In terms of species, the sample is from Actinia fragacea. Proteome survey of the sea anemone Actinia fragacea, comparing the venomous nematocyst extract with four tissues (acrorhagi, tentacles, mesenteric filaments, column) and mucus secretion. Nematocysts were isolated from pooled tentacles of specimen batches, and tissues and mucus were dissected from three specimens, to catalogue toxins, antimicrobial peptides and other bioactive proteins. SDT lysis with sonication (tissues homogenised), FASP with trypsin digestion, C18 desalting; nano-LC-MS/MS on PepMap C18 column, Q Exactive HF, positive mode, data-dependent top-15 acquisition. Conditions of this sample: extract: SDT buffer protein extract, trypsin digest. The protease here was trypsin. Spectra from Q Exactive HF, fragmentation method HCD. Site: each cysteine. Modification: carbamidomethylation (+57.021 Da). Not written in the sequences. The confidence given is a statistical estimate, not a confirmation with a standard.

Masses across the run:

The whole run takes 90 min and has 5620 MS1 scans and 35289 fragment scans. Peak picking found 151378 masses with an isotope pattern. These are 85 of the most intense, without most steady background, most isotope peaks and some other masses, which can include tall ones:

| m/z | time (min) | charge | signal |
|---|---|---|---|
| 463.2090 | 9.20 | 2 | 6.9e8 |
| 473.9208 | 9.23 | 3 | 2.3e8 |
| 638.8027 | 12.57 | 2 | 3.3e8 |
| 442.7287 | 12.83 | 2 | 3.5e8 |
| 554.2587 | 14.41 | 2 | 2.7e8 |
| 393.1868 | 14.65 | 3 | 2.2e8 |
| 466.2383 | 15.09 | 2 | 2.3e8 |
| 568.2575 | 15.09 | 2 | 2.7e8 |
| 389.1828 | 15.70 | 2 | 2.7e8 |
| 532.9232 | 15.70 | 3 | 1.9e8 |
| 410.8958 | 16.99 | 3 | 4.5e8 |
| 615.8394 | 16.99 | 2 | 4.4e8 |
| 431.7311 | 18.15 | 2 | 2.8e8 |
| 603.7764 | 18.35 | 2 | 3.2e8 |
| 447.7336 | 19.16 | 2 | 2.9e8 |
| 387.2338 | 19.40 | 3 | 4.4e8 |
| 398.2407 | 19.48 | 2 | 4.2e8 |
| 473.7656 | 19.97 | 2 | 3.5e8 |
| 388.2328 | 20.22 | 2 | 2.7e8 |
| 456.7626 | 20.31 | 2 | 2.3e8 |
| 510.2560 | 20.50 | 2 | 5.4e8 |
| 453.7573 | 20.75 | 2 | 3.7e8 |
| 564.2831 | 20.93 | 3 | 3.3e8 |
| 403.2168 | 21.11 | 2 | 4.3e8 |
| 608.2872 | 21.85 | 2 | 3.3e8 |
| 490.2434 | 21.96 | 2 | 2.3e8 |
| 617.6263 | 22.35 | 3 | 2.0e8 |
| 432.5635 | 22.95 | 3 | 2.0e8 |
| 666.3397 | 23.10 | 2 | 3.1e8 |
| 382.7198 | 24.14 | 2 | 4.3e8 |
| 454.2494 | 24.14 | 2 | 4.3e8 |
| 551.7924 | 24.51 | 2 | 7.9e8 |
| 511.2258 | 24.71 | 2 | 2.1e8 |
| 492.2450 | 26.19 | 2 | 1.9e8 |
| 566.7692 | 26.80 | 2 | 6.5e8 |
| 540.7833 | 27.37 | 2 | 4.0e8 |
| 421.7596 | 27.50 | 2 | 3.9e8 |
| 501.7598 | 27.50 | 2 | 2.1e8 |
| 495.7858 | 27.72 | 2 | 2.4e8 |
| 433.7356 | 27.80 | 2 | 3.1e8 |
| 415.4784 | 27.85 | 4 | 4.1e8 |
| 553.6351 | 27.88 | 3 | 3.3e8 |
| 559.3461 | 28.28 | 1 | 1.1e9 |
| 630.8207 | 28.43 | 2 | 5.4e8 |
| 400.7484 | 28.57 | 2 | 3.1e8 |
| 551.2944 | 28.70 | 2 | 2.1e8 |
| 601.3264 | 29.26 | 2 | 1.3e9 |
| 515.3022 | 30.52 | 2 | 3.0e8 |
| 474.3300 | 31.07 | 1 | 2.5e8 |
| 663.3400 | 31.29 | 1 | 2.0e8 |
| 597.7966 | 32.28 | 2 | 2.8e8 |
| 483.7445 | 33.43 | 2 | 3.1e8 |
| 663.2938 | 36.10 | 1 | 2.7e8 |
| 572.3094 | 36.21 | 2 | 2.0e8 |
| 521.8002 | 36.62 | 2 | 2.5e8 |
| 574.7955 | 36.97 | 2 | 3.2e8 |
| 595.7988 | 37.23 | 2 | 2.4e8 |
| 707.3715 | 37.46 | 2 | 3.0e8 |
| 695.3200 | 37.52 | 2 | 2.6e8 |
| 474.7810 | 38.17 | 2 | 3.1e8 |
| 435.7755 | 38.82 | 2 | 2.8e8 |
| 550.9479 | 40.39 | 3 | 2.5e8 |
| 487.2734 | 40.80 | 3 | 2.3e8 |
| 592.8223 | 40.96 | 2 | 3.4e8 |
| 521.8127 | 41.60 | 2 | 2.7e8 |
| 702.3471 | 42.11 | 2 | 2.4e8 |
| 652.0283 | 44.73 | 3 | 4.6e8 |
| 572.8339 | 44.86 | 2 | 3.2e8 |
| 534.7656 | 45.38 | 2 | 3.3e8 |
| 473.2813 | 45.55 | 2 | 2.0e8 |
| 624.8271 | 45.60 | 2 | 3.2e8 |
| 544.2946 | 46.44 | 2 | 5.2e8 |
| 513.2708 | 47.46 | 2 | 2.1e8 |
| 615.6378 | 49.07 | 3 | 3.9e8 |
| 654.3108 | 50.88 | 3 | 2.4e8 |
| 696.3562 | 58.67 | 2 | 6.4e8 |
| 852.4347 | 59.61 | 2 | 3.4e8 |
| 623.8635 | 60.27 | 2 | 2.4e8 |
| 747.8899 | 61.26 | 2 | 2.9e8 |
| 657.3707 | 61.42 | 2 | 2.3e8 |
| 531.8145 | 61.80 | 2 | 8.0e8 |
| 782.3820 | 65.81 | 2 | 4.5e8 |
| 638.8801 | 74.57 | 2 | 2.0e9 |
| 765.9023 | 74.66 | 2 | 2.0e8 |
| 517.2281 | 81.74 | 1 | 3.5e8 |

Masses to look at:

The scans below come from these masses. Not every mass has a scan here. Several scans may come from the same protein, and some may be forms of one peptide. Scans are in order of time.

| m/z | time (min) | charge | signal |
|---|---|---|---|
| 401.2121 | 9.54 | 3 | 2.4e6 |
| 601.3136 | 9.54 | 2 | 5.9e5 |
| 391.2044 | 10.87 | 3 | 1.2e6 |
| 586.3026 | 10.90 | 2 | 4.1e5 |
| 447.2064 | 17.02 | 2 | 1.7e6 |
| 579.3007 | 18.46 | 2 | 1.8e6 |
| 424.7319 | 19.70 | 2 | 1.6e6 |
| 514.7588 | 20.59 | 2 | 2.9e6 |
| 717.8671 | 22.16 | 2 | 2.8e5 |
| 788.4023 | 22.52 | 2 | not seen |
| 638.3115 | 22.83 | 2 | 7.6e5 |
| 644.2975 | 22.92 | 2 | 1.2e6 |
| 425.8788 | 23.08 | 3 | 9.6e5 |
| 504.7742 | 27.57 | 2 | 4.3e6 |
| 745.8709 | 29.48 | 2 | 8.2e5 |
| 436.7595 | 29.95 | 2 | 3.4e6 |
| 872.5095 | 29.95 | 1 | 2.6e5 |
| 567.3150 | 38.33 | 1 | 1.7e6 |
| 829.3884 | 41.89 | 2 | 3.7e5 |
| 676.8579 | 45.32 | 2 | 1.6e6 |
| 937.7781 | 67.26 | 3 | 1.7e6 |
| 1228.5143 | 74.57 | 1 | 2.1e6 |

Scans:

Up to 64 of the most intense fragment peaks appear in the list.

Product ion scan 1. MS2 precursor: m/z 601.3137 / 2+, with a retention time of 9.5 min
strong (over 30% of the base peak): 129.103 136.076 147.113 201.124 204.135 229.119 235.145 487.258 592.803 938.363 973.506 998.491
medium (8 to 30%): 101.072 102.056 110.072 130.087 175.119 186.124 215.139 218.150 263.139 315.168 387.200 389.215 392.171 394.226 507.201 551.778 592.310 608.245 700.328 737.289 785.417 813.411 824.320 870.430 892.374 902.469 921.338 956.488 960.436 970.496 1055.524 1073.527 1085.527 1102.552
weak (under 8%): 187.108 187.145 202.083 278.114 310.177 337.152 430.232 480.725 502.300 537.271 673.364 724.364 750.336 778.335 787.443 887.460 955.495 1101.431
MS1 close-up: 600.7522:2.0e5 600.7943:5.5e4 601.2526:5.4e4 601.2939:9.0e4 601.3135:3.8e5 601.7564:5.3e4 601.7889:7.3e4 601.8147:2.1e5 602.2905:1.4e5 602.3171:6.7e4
Peak identities:
* 147.113 = y1
* 204.135 = y2
* 389.215 = y4
* 502.300 = y5
* 787.443 = y7
* 394.226 = y7(2+)
* 902.469 = y8
* 973.506 = y9
* 487.258 = y9(2+)
* 1102.552 = y10
* 551.778 = y10(2+)
* 229.119 = b2
* 700.328 = b6
* 813.411 = b7
* 870.430 = b8
* 998.491 = b9
* 129.103 = y1-H2O
* 130.087 = y1-NH3
* 186.124 = y2-H2O
* 187.108 = y2-NH3
* 315.168 = y3-NH3
* 955.495 = y9-H2O
* 956.488 = y9-NH3
* 1085.527 = y10-NH3
* 201.124 = a2
* 785.417 = a7
* 970.496 = a9
* 592.310 = p-H2O(2+)
* 592.803 = p-NH3(2+)
* 101.072 = immonium Q
* 102.056 = immonium E
Proposed sequence: VEADREIGQGK - 99%

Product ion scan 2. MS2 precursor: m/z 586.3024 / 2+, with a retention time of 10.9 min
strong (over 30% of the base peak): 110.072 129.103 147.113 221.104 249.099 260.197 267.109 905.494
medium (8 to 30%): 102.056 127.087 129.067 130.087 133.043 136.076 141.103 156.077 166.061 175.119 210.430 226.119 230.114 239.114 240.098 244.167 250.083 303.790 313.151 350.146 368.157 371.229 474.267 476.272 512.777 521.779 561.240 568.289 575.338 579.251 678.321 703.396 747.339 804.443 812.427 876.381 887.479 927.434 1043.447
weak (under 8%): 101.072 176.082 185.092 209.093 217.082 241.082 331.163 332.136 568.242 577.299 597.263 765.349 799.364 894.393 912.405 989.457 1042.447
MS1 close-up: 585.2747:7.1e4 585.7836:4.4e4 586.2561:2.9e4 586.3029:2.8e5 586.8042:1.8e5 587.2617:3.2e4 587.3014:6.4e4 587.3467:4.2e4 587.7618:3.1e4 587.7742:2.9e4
Peak identities:
* 147.113 = y1
* 260.197 = y2
* 476.272 = y4
* 575.338 = y5
* 703.396 = y6
* 804.443 = y7
* 905.494 = y8
* 521.779 = y9(2+)
* 267.109 = b2
* 368.157 = b3
* 597.263 = b5
* 912.405 = b8
* 129.103 = y1-H2O
* 130.087 = y1-NH3
* 371.229 = y3-H2O
* 887.479 = y8-H2O
* 512.777 = y9-H2O(2+)
* 249.099 = b2-H2O
* 350.146 = b3-H2O
* 579.251 = b5-H2O
* 678.321 = b6-H2O
* 765.349 = b7-H2O
* 894.393 = b8-H2O
* 102.056 = a1
* 239.114 = a2
* 577.299 = p-H2O(2+)
* 217.082 = int(SE)
* 230.114 = int(TQ)
* 313.151 = int(TTQ-H2O)
* 331.163 = int(TTQ)
* 101.072 = immonium Q
* 110.072 = immonium H
Proposed sequence: EHTTQVSELK - 99%

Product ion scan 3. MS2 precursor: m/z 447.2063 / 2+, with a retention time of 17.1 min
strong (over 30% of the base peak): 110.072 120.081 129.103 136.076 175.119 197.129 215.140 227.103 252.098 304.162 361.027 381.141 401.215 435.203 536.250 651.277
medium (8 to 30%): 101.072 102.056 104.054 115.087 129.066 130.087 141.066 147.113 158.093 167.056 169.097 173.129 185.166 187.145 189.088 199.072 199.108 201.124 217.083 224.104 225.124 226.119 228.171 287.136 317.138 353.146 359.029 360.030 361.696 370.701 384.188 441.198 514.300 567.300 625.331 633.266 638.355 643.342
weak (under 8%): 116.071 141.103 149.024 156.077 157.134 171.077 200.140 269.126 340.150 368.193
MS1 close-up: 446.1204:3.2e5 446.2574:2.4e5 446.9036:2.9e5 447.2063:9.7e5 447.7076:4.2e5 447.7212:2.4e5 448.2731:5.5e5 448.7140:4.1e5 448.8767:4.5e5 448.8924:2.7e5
Peak identities:
* 175.119 = y1
* 304.162 = y2
* 435.203 = y3
* 536.250 = y4
* 651.277 = y5
* 158.093 = y1-NH3
* 287.136 = y2-NH3
* 633.266 = y5-H2O
* 317.138 = y5-H2O(2+)
* 225.124 = b2-H2O
* 340.150 = b3-H2O
* 441.198 = b4-H2O
* 102.056 = a1
* 215.140 = a2
* 104.054 = immonium M
Proposed sequence: ELDTMER - 90%

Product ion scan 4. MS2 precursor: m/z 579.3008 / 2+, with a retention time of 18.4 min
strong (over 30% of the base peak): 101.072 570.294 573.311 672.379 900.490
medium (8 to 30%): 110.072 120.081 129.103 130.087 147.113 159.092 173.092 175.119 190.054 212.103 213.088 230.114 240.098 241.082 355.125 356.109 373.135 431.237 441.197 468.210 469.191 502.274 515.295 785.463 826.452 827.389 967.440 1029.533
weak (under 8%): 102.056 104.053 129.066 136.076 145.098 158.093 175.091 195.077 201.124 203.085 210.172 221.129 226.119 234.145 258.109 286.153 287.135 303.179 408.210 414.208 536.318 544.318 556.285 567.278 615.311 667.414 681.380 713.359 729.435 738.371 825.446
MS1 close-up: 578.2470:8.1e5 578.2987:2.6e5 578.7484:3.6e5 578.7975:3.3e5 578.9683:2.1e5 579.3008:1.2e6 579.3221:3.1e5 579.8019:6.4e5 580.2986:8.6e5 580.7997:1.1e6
Peak identities:
* 175.119 = y1
* 303.179 = y2
* 431.237 = y3
* 502.274 = y4
* 573.311 = y5
* 672.379 = y6
* 785.463 = y7
* 900.490 = y8
* 1029.533 = y9
* 258.109 = b2
* 373.135 = b3
* 158.093 = y1-NH3
* 286.153 = y2-NH3
* 414.208 = y3-NH3
* 556.285 = y5-NH3
* 240.098 = b2-H2O
* 241.082 = b2-NH3
* 355.125 = b3-H2O
* 356.109 = b3-NH3
* 468.210 = b4-H2O
* 469.191 = b4-NH3
* 567.278 = b5-H2O
* 101.072 = a1
* 230.114 = a2
* 570.294 = p-H2O(2+)
* 102.056 = immonium E
Proposed sequence: QEDLVAAQQR - 99%

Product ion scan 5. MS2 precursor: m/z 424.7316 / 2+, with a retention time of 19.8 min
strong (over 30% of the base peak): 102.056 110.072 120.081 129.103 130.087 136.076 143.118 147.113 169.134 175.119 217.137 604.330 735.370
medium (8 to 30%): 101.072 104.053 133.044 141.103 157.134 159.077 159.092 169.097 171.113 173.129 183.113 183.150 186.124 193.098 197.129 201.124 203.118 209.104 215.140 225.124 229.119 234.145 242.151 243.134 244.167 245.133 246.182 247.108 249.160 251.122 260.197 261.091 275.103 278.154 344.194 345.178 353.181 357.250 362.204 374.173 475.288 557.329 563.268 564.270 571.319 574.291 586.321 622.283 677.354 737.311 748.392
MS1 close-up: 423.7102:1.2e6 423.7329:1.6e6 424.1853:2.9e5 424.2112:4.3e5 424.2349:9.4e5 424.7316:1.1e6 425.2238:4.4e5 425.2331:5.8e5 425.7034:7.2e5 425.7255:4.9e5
Peak identities:
* 147.113 = y1
* 234.145 = y2
* 362.204 = y3
* 475.288 = y4
* 604.330 = y5
* 735.370 = y6
* 245.133 = b2
* 374.173 = b3
* 129.103 = y1-H2O
* 130.087 = y1-NH3
* 344.194 = y3-H2O
* 345.178 = y3-NH3
* 586.321 = y5-H2O
* 217.137 = a2
* 101.072 = immonium Q
* 102.056 = immonium E
* 104.053 = immonium M
Proposed sequence: IMELQSK - 99%

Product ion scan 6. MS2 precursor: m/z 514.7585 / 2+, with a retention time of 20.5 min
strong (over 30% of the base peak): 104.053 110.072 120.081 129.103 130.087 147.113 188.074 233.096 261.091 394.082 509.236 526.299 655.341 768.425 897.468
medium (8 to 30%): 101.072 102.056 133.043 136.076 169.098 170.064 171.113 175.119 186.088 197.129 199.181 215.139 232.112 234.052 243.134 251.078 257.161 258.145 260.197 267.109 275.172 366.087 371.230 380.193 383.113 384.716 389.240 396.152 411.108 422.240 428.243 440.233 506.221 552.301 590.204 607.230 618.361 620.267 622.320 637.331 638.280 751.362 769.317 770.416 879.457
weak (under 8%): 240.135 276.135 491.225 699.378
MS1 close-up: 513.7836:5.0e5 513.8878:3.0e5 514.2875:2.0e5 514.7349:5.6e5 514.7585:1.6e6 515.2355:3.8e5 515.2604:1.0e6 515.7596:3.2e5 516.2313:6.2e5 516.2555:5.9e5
Peak identities:
* 147.113 = y1
* 260.197 = y2
* 389.240 = y3
* 526.299 = y4
* 655.341 = y5
* 768.425 = y6
* 384.716 = y6(2+)
* 897.468 = y7
* 261.091 = b2
* 769.317 = b6
* 129.103 = y1-H2O
* 130.087 = y1-NH3
* 371.230 = y3-H2O
* 637.331 = y5-H2O
* 879.457 = y7-H2O
* 440.233 = y7-H2O(2+)
* 233.096 = a2
* 215.139 = int(EL-CO)
* 243.134 = int(EL)
* 267.109 = int(EH)
* 380.193 = int(LEH)
* 396.152 = int(EHE)
* 509.236 = int(ELEH)
* 102.056 = immonium E
* 104.053 = immonium M
* 110.072 = immonium H
Proposed sequence: MELEHELK - 99%

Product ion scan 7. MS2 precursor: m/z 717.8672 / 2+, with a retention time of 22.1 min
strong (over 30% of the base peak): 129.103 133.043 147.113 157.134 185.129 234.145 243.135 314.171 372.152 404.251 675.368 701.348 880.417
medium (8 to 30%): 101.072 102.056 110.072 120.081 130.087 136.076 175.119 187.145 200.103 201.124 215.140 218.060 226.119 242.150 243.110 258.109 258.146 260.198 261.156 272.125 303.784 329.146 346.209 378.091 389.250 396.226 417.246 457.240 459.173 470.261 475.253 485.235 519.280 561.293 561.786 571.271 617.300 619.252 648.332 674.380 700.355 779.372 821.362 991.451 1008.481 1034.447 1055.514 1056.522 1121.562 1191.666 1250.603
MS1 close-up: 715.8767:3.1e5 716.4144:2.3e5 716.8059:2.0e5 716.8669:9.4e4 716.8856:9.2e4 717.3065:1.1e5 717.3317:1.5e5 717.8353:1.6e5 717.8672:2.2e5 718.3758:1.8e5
Peak identities:
* 147.113 = y1
* 261.156 = y2
* 389.250 = y3
* 561.293 = y5
* 648.332 = y6
* 779.372 = y7
* 880.417 = y8
* 1008.481 = y9
* 1121.562 = y10
* 1250.603 = y11
* 185.129 = b2
* 314.171 = b3
* 129.103 = y1-H2O
* 130.087 = y1-NH3
* 991.451 = y9-NH3
* 617.300 = y11-NH3(2+)
* 157.134 = a2
* 101.072 = immonium Q
* 102.056 = immonium E
Proposed sequence: ALELQTMSGDKNK - 99%

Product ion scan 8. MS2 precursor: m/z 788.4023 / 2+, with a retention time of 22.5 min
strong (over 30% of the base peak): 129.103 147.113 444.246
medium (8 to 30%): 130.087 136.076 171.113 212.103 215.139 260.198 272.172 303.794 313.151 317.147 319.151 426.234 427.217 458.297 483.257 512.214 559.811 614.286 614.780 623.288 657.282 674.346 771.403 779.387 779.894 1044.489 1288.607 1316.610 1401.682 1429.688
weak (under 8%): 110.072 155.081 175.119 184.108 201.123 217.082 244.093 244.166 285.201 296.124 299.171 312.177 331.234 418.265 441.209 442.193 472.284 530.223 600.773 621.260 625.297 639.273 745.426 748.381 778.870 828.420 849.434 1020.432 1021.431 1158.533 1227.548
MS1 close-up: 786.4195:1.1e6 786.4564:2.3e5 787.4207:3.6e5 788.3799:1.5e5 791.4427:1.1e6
Peak identities:
* 147.113 = y1
* 260.198 = y2
* 331.234 = y3
* 418.265 = y4
* 748.381 = y7
* 849.434 = y8
* 559.811 = y10(2+)
* 674.346 = y12(2+)
* 614.286 = b5
* 828.420 = b7
* 1044.489 = b9
* 1158.533 = b10
* 623.288 = b11(2+)
* 1316.610 = b12
* 1429.688 = b13
* 129.103 = y1-H2O
* 130.087 = y1-NH3
* 1227.548 = b11-H2O
* 614.780 = b11-NH3(2+)
* 201.123 = a2
* 1288.607 = a12
* 779.894 = p-NH3(2+)
Proposed sequence: LDNDRLTSENSALK - 99%

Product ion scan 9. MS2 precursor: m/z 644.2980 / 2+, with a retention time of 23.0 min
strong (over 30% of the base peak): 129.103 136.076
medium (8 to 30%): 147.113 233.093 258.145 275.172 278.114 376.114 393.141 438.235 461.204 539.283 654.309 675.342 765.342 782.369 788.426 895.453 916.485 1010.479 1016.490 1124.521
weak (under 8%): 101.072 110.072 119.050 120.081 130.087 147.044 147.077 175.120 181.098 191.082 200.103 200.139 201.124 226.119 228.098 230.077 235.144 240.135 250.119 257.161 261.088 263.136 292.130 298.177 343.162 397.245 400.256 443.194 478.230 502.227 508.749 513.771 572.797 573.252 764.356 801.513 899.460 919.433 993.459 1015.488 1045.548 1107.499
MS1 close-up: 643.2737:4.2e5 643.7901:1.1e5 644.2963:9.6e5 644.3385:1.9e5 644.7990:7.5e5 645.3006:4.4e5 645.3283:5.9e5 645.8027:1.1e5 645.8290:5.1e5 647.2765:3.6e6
Peak identities:
* 147.113 = y1
* 275.172 = y2
* 438.235 = y3
* 539.283 = y4
* 654.309 = y5
* 782.369 = y6
* 895.453 = y7
* 1010.479 = y8
* 1124.521 = y9
* 278.114 = b2
* 393.141 = b3
* 129.103 = y1-H2O
* 130.087 = y1-NH3
* 257.161 = y2-H2O
* 258.145 = y2-NH3
* 764.356 = y6-H2O
* 765.342 = y6-NH3
* 993.459 = y8-NH3
* 1107.499 = y9-NH3
* 261.088 = b2-NH3
* 376.114 = b3-NH3
* 250.119 = a2
* 230.077 = int(ND)
* 292.130 = int(YQ)
* 343.162 = int(NDL)
* 101.072 = immonium Q
* 136.076 = immonium Y
Proposed sequence: YNDLQDTYQK - 99%

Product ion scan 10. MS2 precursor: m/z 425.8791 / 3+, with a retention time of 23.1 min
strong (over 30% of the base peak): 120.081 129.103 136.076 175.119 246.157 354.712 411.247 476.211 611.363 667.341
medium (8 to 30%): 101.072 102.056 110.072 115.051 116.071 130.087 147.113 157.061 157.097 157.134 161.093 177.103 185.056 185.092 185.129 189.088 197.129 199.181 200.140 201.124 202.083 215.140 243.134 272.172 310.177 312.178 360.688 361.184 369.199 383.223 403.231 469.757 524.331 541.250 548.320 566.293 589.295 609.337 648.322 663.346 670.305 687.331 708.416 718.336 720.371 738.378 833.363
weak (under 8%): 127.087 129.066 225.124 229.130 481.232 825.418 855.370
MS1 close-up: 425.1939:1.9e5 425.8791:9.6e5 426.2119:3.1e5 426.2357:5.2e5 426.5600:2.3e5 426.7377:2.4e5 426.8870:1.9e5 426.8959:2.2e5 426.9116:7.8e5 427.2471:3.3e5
Peak identities:
* 175.119 = y1
* 246.157 = y2
* 361.184 = y3
* 476.211 = y4
* 589.295 = y5
* 718.336 = y6
* 833.363 = y7
* 481.232 = y8(2+)
* 202.083 = b2
* 687.331 = b6
* 229.130 = y2-NH3
* 185.056 = b2-NH3
* 670.305 = b6-NH3
* 102.056 = immonium E
Proposed sequence: SNLKDELDDAR - 99%

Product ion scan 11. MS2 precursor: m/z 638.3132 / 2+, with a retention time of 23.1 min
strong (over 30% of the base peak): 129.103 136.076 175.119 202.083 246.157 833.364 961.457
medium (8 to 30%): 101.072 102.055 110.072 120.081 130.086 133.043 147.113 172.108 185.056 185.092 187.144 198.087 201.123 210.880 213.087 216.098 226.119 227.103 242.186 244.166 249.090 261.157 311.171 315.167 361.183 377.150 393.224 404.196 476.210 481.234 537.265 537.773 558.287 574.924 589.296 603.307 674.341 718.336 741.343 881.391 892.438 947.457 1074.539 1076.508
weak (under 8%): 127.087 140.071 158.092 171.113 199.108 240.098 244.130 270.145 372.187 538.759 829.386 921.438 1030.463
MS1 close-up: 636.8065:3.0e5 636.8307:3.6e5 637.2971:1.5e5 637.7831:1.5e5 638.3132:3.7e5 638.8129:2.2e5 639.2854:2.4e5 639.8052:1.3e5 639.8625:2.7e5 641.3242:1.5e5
Same neutral mass as scan 10, in a different charge state and at about the same time. Recurring here: that scan's y1, y2, y3, y4, y5, y6, y7 and y8(2+).
Peak identities:
* 175.119 = y1
* 246.157 = y2
* 361.183 = y3
* 476.210 = y4
* 589.296 = y5
* 718.336 = y6
* 833.364 = y7
* 961.457 = y8
* 481.234 = y8(2+)
* 1074.539 = y9
* 537.773 = y9(2+)
* 202.083 = b2
* 315.167 = b3
* 558.287 = b5
* 1030.463 = b9
* 158.092 = y1-NH3
* 185.056 = b2-NH3
* 242.186 = int(LK)
* 244.130 = int(KD)
* 102.055 = immonium E
Proposed sequence: SNLKDELDDAR - 99%

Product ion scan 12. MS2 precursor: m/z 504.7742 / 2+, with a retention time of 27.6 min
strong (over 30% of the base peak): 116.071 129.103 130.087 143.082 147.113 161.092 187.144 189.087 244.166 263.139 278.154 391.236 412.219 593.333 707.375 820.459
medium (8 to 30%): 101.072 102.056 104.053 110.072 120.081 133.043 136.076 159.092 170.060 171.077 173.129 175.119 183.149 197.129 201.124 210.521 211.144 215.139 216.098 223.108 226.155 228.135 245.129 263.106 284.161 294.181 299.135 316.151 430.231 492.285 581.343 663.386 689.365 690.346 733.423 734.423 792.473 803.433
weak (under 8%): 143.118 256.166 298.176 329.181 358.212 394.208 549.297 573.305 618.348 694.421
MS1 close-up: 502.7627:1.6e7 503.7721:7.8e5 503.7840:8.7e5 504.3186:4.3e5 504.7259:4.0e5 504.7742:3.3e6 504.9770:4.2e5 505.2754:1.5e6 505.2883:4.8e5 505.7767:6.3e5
Peak identities:
* 147.113 = y1
* 278.154 = y2
* 391.236 = y3
* 492.285 = y4
* 593.333 = y5
* 707.375 = y6
* 820.459 = y7
* 189.087 = b2
* 129.103 = y1-H2O
* 130.087 = y1-NH3
* 689.365 = y6-H2O
* 690.346 = y6-NH3
* 803.433 = y7-NH3
* 171.077 = b2-H2O
* 284.161 = b3-H2O
* 161.092 = a2
* 187.144 = int(TL-CO)
* 197.129 = int(TL-H2O)
* 215.139 = int(TL)
* 216.098 = int(NT)
* 228.135 = int(LN)
* 329.181 = int(TLN)
* 430.231 = int(TLNT)
* 104.053 = immonium M
Proposed sequence: STLNTTLMK - 99%

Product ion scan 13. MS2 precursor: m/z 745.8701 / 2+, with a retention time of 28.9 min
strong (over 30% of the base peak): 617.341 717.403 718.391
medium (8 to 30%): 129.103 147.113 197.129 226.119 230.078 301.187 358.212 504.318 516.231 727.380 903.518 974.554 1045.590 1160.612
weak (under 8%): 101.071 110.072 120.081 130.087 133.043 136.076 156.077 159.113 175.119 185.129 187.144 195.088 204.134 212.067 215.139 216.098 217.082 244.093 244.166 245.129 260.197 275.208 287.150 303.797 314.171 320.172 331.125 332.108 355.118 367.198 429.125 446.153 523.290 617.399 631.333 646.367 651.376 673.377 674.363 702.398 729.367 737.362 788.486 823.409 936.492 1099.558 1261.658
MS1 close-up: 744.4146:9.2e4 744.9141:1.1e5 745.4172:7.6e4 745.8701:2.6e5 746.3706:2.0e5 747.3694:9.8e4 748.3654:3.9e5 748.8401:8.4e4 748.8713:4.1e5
Peak identities:
* 147.113 = y1
* 275.208 = y2
* 788.486 = y7
* 903.518 = y8
* 974.554 = y9
* 1045.590 = y10
* 523.290 = y10(2+)
* 1160.612 = y11
* 1261.658 = y12
* 631.333 = y12(2+)
* 230.078 = b2
* 331.125 = b3
* 446.153 = b4
* 129.103 = y1-H2O
* 130.087 = y1-NH3
* 212.067 = b2-H2O
* 429.125 = b4-NH3
* 737.362 = p-NH3(2+)
* 314.171 = int(ALE)
Proposed sequence: DNTDAADALETVKK - 99%

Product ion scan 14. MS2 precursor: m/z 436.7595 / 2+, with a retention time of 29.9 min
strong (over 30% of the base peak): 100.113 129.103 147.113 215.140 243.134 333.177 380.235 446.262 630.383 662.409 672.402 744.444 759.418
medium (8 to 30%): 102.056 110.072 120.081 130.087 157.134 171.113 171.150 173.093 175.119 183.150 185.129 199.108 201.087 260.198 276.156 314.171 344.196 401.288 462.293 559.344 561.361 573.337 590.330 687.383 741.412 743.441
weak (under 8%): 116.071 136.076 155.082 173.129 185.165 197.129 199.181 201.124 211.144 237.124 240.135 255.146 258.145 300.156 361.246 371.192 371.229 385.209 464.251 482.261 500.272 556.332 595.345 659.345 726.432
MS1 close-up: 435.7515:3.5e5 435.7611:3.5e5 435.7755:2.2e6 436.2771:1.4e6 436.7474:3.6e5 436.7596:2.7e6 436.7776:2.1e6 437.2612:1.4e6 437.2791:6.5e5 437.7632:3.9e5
Peak identities:
* 147.113 = y1
* 276.156 = y2
* 333.177 = y3
* 446.262 = y4
* 559.344 = y5
* 630.383 = y6
* 759.418 = y7
* 243.134 = b2
* 314.171 = b3
* 129.103 = y1-H2O
* 130.087 = y1-NH3
* 258.145 = y2-H2O
* 741.412 = y7-H2O
* 215.140 = a2
* 300.156 = int(LGE)
* 102.056 = immonium E
Proposed sequence: IEALLGEK - 99%

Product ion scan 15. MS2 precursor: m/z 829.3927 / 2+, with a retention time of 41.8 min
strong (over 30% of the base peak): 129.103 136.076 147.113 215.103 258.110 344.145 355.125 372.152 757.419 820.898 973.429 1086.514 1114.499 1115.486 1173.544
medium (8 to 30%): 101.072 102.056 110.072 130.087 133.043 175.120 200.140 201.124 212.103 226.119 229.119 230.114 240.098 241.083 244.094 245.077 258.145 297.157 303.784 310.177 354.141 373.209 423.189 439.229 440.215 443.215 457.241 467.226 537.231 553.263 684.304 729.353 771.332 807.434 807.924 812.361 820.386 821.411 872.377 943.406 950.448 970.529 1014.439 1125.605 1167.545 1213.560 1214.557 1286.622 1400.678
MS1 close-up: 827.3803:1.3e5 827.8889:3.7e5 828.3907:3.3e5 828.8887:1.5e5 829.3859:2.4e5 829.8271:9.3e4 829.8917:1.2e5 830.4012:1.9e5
Peak identities:
* 147.113 = y1
* 310.177 = y2
* 553.263 = y4
* 684.304 = y5
* 771.332 = y6
* 872.377 = y7
* 973.429 = y8
* 1086.514 = y9
* 1173.544 = y10
* 1286.622 = y11
* 1400.678 = y12
* 258.110 = b2
* 372.152 = b3
* 129.103 = y1-H2O
* 130.087 = y1-NH3
* 240.098 = b2-H2O
* 241.083 = b2-NH3
* 354.141 = b3-H2O
* 355.125 = b3-NH3
* 467.226 = b4-H2O
* 101.072 = a1
* 230.114 = a2
* 820.386 = p-H2O(2+)
* 201.124 = int(IS)
* 244.094 = int(EN)
* 102.056 = immonium E
* 136.076 = immonium Y
Proposed sequence: QENISITTSMNEYK - 99%

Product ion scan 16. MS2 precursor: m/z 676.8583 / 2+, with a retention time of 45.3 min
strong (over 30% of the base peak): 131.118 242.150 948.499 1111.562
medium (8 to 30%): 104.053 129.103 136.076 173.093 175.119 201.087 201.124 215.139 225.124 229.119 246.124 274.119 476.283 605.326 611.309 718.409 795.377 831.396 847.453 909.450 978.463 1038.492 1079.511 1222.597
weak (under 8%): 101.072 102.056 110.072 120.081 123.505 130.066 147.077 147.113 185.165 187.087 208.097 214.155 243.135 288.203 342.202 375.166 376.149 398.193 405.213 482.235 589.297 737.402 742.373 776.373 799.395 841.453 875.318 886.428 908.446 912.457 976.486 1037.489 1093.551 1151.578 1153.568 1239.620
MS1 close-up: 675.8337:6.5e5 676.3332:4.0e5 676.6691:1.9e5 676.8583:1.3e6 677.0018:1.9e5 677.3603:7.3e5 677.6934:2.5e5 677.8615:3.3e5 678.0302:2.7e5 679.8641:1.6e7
Peak identities:
* 175.119 = y1
* 288.203 = y2
* 476.283 = y4
* 605.326 = y5
* 718.409 = y6
* 847.453 = y7
* 948.499 = y8
* 1111.562 = y9
* 1239.620 = y10
* 242.150 = b2
* 405.213 = b3
* 1093.551 = y9-H2O
* 1222.597 = y10-NH3
* 611.309 = y10-H2O(2+)
* 225.124 = b2-NH3
* 214.155 = a2
* 215.139 = int(TI)
* 243.135 = int(EL)
* 101.072 = immonium Q
* 102.056 = immonium E
* 136.076 = immonium Y
Proposed sequence: IQYTELESTIR - 99%

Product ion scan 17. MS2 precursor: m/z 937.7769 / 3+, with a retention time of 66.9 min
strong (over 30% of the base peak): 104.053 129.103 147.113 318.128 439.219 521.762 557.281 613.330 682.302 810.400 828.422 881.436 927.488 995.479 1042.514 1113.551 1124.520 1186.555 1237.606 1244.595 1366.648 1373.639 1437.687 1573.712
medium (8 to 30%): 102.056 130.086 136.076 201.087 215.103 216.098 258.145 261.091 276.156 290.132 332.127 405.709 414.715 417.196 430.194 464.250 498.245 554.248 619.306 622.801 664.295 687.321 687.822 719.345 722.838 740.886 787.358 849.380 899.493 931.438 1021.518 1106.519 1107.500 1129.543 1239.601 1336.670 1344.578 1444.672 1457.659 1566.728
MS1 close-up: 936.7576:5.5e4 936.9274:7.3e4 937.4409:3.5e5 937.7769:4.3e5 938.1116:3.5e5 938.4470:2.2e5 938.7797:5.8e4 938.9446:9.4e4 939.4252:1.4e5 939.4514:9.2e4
Peak identities:
* 147.113 = y1
* 276.156 = y2
* 810.400 = y6
* 405.709 = y6(2+)
* 1366.648 = y10
* 215.103 = b2
* 1573.712 = b14
* 787.358 = b14(2+)
* 129.103 = y1-H2O
* 130.086 = y1-NH3
* 1124.520 = y18-H2O(2+)
* 258.145 = a3
* 332.127 = int(AME)
* 102.056 = immonium E
* 104.053 = immonium M
* 136.076 = immonium Y
Proposed sequence: VDAMERTIEDGNNQIEWYRNTQ[Deamidated]K - 45%; else VDAMERTIEDGNNQIEWYRN[Deamidated]TQK - 10%; else VDAMERTIEDGNNQIEWYRNTQK with an M+1 precursor - 5%

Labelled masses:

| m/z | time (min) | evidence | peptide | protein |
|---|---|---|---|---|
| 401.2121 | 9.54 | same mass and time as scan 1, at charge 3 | VEADREIGQGK | Major antigen-like (A0A6P8ILJ0) |
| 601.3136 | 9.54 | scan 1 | VEADREIGQGK | Major antigen-like (A0A6P8ILJ0) |
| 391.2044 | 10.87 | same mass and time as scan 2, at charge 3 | EHTTQVSELK | Major antigen-like (A0A6P8ILJ0) |
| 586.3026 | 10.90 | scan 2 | EHTTQVSELK | Major antigen-like (A0A6P8ILJ0) |
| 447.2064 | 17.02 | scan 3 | ELDTMER | Major antigen-like (A0A6P8ILJ0) |
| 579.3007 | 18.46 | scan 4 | QEDLVAAQQR | Major antigen-like (A0A6P8ILJ0) |
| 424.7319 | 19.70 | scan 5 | IMELQSK | Major antigen-like (A0A6P8ILJ0) |
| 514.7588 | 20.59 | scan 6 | MELEHELK | Major antigen-like (A0A6P8ILJ0) |
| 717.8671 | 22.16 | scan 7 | ALELQTMSGDKNK | Major antigen-like (A0A6P8ILJ0) |
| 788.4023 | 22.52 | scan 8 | LDNDRLTSENSALK | Major antigen-like (A0A6P8ILJ0) |
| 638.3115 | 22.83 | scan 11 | SNLKDELDDAR | Major antigen-like (A0A6P8ILJ0) |
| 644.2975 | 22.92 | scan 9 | YNDLQDTYQK | Major antigen-like (A0A6P8ILJ0) |
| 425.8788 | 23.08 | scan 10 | SNLKDELDDAR | Major antigen-like (A0A6P8ILJ0) |
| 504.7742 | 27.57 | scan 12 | STLNTTLMK | Major antigen-like (A0A6P8ILJ0) |
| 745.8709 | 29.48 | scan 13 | DNTDAADALETVKK | Major antigen-like (A0A6P8ILJ0) |
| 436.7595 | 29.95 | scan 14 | IEALLGEK | Major antigen-like (A0A6P8ILJ0) |
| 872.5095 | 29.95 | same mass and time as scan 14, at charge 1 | IEALLGEK | Major antigen-like (A0A6P8ILJ0) |
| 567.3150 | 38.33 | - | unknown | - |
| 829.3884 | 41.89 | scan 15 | QENISITTSMNEYK | Major antigen-like (A0A6P8ILJ0) |
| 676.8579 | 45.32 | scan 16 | IQYTELESTIR | Major antigen-like (A0A6P8ILJ0) |
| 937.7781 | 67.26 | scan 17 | VDAMERTIEDGNNQIEWYRNTQ[Deamidated]K (only a guess) | Major antigen-like (A0A6P8ILJ0), if the peptide is right |
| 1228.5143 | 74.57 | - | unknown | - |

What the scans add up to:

- Scans 1, 2, 3, 4, 5, 6, 7, 8, 9, 10, 11, 12, 13, 14, 15 and 16: 15 peptides of Major antigen-like (LOC116302482, A0A6P8ILJ0, Actinia tenebrosa). These scans cover residues 1636-1643, 1727-1740, 1761-1769, 1827-1837, 1854-1860, 1943-1956, 2015-2022, 2060-2069, 2176-2185, 2352-2362, 2418-2431, 2466-2478, 2510-2516, 2612-2622 and 2815-2824 of its 3603 residues. Scan 17 may belong here too.